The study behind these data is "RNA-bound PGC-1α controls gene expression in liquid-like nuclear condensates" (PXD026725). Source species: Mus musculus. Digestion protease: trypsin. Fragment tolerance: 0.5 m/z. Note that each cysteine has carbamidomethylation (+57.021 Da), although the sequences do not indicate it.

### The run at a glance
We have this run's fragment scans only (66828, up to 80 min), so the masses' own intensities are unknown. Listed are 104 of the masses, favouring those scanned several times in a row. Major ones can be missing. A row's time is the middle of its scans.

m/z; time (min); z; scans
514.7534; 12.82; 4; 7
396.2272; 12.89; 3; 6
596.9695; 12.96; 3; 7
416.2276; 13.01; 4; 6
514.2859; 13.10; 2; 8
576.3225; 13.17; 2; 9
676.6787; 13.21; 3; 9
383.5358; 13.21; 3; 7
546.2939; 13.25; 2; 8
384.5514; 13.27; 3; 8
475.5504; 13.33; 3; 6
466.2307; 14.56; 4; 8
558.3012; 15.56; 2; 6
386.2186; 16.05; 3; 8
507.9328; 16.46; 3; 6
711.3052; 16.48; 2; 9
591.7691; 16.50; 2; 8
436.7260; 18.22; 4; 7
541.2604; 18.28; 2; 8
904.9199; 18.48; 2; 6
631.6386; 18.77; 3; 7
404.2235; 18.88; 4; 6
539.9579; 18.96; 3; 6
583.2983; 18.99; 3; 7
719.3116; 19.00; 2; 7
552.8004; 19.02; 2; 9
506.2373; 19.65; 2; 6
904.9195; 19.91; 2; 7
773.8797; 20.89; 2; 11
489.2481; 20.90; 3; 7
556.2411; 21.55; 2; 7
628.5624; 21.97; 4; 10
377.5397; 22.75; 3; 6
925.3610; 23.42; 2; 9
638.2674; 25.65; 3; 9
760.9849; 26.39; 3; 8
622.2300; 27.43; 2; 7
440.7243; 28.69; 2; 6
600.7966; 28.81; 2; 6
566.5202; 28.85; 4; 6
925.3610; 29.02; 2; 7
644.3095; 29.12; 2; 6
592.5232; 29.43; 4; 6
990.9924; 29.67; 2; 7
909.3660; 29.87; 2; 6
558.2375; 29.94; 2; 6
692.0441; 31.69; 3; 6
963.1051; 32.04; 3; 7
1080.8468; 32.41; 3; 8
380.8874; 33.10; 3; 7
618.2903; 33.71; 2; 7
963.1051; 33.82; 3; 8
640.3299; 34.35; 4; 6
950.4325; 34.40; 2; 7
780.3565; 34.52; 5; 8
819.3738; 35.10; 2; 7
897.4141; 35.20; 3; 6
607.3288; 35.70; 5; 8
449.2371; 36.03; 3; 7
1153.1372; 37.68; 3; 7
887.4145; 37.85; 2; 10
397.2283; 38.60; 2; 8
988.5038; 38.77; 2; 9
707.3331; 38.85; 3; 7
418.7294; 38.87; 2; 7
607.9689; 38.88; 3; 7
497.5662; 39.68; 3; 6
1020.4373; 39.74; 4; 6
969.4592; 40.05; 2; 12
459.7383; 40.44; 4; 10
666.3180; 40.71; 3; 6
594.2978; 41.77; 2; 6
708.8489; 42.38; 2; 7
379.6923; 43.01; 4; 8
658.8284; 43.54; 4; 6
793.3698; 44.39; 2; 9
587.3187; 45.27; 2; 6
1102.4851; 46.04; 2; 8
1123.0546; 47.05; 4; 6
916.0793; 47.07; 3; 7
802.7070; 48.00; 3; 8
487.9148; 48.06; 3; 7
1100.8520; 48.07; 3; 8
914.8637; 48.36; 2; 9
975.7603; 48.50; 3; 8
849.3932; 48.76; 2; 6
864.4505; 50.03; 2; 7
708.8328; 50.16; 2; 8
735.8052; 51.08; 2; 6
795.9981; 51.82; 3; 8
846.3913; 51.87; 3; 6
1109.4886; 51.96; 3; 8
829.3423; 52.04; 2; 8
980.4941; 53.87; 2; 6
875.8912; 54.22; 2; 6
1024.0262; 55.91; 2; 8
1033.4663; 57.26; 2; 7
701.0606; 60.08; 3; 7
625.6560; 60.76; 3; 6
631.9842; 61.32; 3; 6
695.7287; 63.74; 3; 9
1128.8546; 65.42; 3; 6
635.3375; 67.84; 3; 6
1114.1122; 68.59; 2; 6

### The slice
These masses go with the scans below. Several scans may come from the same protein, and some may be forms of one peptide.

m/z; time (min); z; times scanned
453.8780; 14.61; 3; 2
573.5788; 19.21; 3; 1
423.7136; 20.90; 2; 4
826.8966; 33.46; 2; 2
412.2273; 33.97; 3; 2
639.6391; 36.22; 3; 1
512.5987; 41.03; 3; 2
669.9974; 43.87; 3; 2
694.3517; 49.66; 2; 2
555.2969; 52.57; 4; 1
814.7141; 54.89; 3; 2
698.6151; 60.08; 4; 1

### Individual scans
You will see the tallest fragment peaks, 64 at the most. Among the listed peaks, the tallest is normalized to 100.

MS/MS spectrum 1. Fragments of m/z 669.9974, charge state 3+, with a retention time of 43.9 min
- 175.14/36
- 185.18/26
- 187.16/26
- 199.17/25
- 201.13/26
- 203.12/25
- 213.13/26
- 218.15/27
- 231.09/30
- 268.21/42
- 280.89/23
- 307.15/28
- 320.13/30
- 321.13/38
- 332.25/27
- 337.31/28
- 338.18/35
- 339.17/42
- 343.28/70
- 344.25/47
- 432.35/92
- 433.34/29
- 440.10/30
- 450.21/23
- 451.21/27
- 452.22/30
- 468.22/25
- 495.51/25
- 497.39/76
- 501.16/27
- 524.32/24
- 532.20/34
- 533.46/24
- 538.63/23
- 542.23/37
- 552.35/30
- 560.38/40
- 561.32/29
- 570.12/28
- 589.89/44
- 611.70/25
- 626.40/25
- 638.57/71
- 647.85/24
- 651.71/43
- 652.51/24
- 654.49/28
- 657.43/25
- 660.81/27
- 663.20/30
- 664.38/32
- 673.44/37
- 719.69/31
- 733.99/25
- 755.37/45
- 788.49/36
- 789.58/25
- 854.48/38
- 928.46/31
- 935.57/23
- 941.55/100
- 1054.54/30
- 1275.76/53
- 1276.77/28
Sequence: TETTHYPENFDLKGSLR, probability 99%
Peak assignments:
  175.14 y1
  432.35 y4
  560.38 y5
  280.89 y5^2
  673.44 y6
  337.31 y6^2
  788.49 y7
  935.57 y8
  468.22 y8^2
  589.89 y10^2
  1275.76 y11
  638.57 y11^2
  719.69 y12^2
  231.09 b2
  332.25 b3
  213.13 b2-H2O
  552.35 b5-H2O
  203.12 a2
  664.38 prec-H2O^3
  433.34 y4+i
  1276.77 y11+i

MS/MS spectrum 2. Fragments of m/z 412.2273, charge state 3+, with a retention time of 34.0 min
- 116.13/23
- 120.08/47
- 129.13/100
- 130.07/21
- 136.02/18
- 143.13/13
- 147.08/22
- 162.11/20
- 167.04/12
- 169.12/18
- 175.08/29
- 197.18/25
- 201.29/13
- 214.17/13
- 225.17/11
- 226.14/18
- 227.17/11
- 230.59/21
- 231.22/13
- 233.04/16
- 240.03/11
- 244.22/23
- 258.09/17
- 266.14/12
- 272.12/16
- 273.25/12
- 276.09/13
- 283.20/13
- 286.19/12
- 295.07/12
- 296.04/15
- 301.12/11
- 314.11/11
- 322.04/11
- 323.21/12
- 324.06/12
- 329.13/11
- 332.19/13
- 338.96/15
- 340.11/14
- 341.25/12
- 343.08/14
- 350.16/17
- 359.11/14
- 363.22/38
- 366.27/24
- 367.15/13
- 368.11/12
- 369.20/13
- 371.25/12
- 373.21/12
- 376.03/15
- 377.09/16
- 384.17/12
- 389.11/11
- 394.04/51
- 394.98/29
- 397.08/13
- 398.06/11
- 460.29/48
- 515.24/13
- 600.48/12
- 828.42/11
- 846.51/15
Sequence: IFKDLGTPSEK, probability 99%
Peak assignments:
  147.08 y1
  276.09 y2
  363.22 y3
  460.29 y4
  366.27 y7^2
  846.51 y8
  129.13 y1-H2O
  371.25 b3-H2O
  120.08 imm F

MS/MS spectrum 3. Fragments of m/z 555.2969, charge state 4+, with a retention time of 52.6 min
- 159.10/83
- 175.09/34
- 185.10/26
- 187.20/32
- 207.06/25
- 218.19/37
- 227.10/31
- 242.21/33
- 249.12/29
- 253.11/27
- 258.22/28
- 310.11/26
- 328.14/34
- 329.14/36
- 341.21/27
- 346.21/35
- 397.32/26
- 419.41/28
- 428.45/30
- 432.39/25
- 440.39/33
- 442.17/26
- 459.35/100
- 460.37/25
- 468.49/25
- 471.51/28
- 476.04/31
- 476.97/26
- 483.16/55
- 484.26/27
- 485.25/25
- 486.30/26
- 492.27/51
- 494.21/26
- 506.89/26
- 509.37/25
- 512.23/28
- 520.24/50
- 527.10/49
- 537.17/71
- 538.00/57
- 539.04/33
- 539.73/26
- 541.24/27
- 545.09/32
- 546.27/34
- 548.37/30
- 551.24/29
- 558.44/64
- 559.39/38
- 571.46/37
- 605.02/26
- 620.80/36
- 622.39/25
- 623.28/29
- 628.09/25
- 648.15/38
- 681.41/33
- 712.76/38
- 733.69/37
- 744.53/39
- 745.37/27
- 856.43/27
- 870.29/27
Sequence: HDKIQSFKPETYWVLQAK, probability 99%
Peak assignments:
  218.19 y2
  346.21 y3
  459.35 y4
  558.44 y5
  744.53 y6
  253.11 b2
  494.21 b4
  622.39 b5
  856.43 b7
  159.10 imm W
  460.37 y4+i

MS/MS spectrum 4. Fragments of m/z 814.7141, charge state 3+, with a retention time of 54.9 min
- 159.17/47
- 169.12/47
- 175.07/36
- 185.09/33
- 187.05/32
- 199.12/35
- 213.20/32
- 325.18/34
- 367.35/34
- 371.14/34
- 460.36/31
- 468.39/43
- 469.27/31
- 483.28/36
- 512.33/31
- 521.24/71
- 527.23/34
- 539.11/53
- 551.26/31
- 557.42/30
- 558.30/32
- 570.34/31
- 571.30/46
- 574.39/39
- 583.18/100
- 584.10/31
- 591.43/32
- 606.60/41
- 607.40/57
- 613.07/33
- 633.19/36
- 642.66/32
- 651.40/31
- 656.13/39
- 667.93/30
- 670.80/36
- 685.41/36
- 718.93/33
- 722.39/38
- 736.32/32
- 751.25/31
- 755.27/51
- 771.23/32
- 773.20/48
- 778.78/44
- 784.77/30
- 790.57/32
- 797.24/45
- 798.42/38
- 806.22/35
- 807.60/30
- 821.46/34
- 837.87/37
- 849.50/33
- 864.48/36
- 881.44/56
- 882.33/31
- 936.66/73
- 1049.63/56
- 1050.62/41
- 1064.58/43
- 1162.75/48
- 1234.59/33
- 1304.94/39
Sequence: VSADTCNTCEAALLDVDFNKAK, probability 90%
Peak assignments:
  460.36 y4
  607.40 y5
  722.39 y6
  821.46 y7
  936.66 y8
  1049.63 y9
  1162.75 y10
  1304.94 y12
  849.50 b8
  159.17 a2
  1050.62 y9+i

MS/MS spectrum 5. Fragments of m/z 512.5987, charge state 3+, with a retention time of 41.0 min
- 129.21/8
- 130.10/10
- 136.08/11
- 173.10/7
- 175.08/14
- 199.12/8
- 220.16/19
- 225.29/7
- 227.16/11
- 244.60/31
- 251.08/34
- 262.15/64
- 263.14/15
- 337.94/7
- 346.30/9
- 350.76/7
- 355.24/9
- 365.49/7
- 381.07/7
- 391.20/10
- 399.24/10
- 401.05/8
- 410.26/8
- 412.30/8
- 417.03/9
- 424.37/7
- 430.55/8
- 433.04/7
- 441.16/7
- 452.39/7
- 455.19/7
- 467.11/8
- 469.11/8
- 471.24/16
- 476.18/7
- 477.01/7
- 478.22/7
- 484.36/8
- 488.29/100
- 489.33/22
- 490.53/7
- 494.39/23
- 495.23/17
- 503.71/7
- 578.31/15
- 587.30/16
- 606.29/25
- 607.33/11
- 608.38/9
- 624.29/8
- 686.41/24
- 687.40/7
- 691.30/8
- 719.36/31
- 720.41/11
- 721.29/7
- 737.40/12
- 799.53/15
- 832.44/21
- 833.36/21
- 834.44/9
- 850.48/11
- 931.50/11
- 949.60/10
Sequence: ENENHILVVPESR, probability 99%
Peak assignments:
  175.08 y1
  262.15 y2
  391.20 y3
  488.29 y4
  587.30 y5
  686.41 y6
  799.53 y7
  624.29 b5
  737.40 b6
  850.48 b7
  949.60 b8
  471.24 y4-NH3
  355.24 b3-H2O
  606.29 b5-H2O
  719.36 b6-H2O
  832.44 b7-H2O
  931.50 b8-H2O
  489.33 y4+i
  607.33 b5-H2O+i
  687.40 y6+i
  720.41 b6-H2O+i

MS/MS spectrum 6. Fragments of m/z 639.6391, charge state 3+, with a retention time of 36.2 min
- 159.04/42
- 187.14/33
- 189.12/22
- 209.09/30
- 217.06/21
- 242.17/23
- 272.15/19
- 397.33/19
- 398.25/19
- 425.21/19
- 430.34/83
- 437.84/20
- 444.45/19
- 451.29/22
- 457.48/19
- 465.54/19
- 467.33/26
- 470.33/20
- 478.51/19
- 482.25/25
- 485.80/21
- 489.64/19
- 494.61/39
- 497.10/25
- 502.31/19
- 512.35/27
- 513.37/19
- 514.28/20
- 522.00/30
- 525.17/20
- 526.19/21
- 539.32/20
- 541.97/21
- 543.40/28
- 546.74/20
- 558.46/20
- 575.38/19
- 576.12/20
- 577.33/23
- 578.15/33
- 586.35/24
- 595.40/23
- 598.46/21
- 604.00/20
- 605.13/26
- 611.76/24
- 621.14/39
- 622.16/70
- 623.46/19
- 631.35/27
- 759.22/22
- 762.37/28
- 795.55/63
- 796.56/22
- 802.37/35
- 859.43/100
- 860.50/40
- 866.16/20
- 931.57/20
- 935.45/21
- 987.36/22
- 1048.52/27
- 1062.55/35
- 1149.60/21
Sequence: GEEDDSLAIKPPQQM[Oxidation]SR, probability 90%
Peak assignments:
  762.37 y6
  859.43 y7
  430.34 y7^2
  987.36 y8
  494.61 y8^2
  586.35 y10^2
  866.16 y15^2
  187.14 b2
  578.15 b11^2
  159.04 a2
  860.50 y7+i

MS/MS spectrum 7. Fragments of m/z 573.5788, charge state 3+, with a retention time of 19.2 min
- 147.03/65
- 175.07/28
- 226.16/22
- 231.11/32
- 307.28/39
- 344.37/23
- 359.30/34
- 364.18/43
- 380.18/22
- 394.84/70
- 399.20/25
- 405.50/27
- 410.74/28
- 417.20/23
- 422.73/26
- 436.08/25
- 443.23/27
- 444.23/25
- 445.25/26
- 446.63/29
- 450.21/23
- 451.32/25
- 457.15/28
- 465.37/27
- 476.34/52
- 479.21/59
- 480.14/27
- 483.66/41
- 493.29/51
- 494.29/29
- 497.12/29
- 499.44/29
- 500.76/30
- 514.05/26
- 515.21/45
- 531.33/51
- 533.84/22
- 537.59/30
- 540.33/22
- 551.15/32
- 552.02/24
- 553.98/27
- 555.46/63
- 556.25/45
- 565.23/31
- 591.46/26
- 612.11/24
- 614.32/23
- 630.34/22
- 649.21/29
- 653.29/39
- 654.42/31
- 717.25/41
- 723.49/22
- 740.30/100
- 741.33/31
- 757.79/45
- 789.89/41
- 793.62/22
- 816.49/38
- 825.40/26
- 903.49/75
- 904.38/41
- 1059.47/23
Sequence: SSGKHYGVYSCEGCK, probability 99%
Peak assignments:
  307.28 y2
  364.18 y3
  493.29 y4
  653.29 y5
  740.30 y6
  903.49 y7
  1059.47 y9
  612.11 y10^2
  175.07 b2
  359.30 b7^2
  533.84 b10^2
  443.23 y7-H2O^2
  147.03 y1 or a2
  816.49 b8 or y14^2
  741.33 y6+i
  904.38 y7+i

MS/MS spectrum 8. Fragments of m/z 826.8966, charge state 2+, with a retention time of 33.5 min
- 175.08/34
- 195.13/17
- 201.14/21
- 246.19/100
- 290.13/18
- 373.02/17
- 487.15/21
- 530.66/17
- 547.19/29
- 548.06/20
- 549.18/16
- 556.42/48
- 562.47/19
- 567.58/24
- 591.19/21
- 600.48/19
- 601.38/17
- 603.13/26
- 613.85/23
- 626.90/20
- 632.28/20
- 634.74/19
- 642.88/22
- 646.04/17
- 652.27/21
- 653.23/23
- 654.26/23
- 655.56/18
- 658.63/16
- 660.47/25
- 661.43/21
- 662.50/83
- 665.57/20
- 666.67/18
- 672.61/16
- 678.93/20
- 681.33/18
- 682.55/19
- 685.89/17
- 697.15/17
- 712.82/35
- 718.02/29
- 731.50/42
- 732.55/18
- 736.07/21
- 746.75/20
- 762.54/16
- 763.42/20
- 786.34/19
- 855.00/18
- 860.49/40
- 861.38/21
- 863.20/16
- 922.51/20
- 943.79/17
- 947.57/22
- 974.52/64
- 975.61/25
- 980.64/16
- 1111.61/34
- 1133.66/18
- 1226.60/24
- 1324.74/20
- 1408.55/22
Sequence: LSEPDHNEALSVDAR, probability 99%
Peak assignments:
  175.08 y1
  246.19 y2
  547.19 y5
  660.47 y6
  731.50 y7
  860.49 y8
  974.52 y9
  1111.61 y10
  556.42 y10^2
  1226.60 y11
  613.85 y11^2
  662.50 y12^2
  201.14 b2
  922.51 b8
  732.55 y7+i
  861.38 y8+i
  975.61 y9+i

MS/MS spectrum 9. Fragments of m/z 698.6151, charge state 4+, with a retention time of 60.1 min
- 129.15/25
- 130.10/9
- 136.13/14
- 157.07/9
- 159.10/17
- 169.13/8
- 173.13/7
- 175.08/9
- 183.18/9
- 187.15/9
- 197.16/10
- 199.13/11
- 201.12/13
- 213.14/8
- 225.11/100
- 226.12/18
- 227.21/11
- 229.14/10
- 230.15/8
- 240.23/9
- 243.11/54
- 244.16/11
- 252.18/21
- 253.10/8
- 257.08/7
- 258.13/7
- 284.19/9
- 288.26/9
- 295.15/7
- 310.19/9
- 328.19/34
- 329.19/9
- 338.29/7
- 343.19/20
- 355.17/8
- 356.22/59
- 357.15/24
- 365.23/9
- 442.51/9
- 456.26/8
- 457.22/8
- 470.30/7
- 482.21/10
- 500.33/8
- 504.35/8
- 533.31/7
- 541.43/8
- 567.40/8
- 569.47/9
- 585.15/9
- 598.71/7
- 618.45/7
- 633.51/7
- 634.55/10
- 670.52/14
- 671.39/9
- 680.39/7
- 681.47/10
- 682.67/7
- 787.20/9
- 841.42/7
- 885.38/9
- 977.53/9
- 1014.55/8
Sequence: QQANHPYWADSVKQLLAEGINRPR, probability 99%
Peak assignments:
  175.08 y1
  841.42 y7
  977.53 y17^2
  257.08 b2
  328.19 b3
  157.07 y1-H2O
  310.19 b3-H2O
  229.14 a2
  136.13 imm Y
  159.10 imm W

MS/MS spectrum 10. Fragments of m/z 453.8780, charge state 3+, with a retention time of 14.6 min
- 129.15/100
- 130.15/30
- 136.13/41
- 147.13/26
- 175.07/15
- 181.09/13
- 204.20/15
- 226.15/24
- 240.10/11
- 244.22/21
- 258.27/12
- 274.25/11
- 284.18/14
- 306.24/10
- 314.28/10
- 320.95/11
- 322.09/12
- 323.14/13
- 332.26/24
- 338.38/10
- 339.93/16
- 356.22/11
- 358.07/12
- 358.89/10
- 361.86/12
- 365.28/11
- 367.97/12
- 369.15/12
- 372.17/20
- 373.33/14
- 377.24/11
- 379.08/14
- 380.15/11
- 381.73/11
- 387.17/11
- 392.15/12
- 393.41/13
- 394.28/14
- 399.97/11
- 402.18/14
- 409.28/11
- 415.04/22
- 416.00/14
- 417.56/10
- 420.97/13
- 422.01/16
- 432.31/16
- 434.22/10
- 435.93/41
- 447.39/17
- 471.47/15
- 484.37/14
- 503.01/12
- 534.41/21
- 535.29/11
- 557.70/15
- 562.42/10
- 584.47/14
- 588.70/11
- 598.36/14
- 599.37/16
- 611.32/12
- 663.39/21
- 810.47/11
Sequence: TM[Oxidation]REEYSDKGK, probability 98%
Peak assignments:
  147.13 y1
  204.20 y2
  447.39 y4
  663.39 b5
  129.15 y1-H2O
  314.28 y3-H2O
  332.26 y3 or b5^2
  534.41 y5 or b4
  136.13 imm Y

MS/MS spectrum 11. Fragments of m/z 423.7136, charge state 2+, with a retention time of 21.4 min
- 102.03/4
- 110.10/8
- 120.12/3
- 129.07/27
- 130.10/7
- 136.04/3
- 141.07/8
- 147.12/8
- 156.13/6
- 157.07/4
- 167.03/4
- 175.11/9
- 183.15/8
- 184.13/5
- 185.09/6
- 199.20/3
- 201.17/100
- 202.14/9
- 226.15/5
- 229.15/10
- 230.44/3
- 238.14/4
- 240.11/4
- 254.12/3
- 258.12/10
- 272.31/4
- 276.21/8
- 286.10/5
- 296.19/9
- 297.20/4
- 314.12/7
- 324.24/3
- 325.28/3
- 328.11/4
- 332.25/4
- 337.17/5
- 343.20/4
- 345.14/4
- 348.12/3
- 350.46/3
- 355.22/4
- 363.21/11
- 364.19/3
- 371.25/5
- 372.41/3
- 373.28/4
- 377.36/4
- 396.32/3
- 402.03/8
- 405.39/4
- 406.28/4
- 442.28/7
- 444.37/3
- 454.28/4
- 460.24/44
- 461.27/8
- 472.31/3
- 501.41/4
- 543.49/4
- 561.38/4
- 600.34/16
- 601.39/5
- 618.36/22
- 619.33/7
Relative to scan 2, this peptide measures about 388.25 Da lighter. The peaks in common include scan 2's y1, y2, y3 and y4.
Sequence: DLGTPSEK, probability 95%
Peak assignments:
  147.12 y1
  276.21 y2
  363.21 y3
  460.24 y4
  561.38 y5
  618.36 y6
  229.15 b2
  286.10 b3
  129.07 y1-H2O
  442.28 y4-H2O
  600.34 y6-H2O
  201.17 a2
  258.12 a3 or y2-H2O
  364.19 y3+i
  461.27 y4+i
  619.33 y6+i

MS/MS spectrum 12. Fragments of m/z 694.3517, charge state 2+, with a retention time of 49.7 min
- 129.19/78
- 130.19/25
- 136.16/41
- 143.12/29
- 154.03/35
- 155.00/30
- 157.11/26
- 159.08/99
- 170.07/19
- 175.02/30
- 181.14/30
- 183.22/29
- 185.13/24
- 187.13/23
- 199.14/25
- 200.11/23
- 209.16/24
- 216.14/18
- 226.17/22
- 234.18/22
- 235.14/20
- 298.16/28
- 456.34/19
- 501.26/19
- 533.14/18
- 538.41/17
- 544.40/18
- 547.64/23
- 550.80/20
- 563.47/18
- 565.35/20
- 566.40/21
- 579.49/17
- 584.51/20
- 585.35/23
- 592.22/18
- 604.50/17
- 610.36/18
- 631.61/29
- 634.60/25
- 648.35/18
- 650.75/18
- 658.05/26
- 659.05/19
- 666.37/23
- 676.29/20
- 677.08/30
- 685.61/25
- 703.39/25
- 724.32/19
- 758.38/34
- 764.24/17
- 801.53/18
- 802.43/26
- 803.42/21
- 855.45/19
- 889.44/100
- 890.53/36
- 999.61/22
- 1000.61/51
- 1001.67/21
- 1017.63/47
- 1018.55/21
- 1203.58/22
Sequence: ALWQSVQEEAAR, probability 99%
Peak assignments:
  175.02 y1
  703.39 y6
  802.43 y7
  889.44 y8
  1017.63 y9
  1203.58 y10
  185.13 b2
  999.61 y9-H2O
  157.11 a2 or y1-H2O
  685.61 prec-H2O^2
  159.08 imm W
  890.53 y8+i
  1018.55 y9+i

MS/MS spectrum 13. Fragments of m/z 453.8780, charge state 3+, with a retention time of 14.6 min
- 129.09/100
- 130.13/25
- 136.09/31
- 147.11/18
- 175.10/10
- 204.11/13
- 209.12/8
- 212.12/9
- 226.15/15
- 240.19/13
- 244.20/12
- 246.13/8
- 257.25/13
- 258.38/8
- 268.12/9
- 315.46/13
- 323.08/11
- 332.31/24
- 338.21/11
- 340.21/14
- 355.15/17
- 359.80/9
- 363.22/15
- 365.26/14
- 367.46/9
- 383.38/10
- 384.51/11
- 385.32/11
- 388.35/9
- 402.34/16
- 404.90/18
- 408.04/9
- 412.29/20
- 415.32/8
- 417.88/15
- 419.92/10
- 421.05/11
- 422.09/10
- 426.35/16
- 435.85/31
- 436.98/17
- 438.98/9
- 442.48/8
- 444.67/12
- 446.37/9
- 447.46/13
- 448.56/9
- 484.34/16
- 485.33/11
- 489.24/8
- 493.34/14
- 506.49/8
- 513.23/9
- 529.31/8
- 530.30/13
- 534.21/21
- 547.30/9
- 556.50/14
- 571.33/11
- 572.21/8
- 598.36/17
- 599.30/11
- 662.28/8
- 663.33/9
Same precursor as scan 10 and at about the same time. Shared peaks include scan 10's b5, y1 and y2.
Sequence: TM[Oxidation]REEYSDKGK, probability 99%
Peak assignments:
  147.11 y1
  204.11 y2
  556.50 y9^2
  663.33 b5
  129.09 y1-H2O
  332.31 y3 or b5^2
  534.21 b4 or y5
  136.09 imm Y

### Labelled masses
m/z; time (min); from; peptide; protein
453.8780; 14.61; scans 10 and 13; TM[Oxidation]REEYSDKGK; Cdk11b
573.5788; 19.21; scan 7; SSGKHYGVYSCEGCK; Rxrb (or a close relative)
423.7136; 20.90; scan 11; DLGTPSEK; Cdk11b
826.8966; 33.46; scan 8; LSEPDHNEALSVDAR; Top3b
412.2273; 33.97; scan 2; IFKDLGTPSEK; Cdk11b
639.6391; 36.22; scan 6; GEEDDSLAIKPPQQM[Oxidation]SR; Cdk11b
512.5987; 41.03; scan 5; ENENHILVVPESR; Cdk11b
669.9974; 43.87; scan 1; TETTHYPENFDLKGSLR; Top3b
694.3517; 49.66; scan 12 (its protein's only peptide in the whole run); ALWQSVQEEAAR; Hpdl (rests on one peptide)
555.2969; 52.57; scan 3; HDKIQSFKPETYWVLQAK; Top3b
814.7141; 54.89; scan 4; VSADTCNTCEAALLDVDFNKAK; Top3b
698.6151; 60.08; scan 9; QQANHPYWADSVKQLLAEGINRPR; Top3b

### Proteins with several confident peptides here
- Scans 1, 3, 4, 8 and 9: 5 peptides of DNA topoisomerase 3-beta-1 (Top3b, Q9Z321). These scans cover residues 167-181, 229-246, 339-379 and 766-787 of its 862 residues.
- Scans 2, 5, 6, 10, 11 and 13: 5 peptides of Cyclin-dependent kinase 11B (Cdk11b, P24788). These scans cover residues 77-93, 217-227, 353-365 and 639-649 of its 784 residues.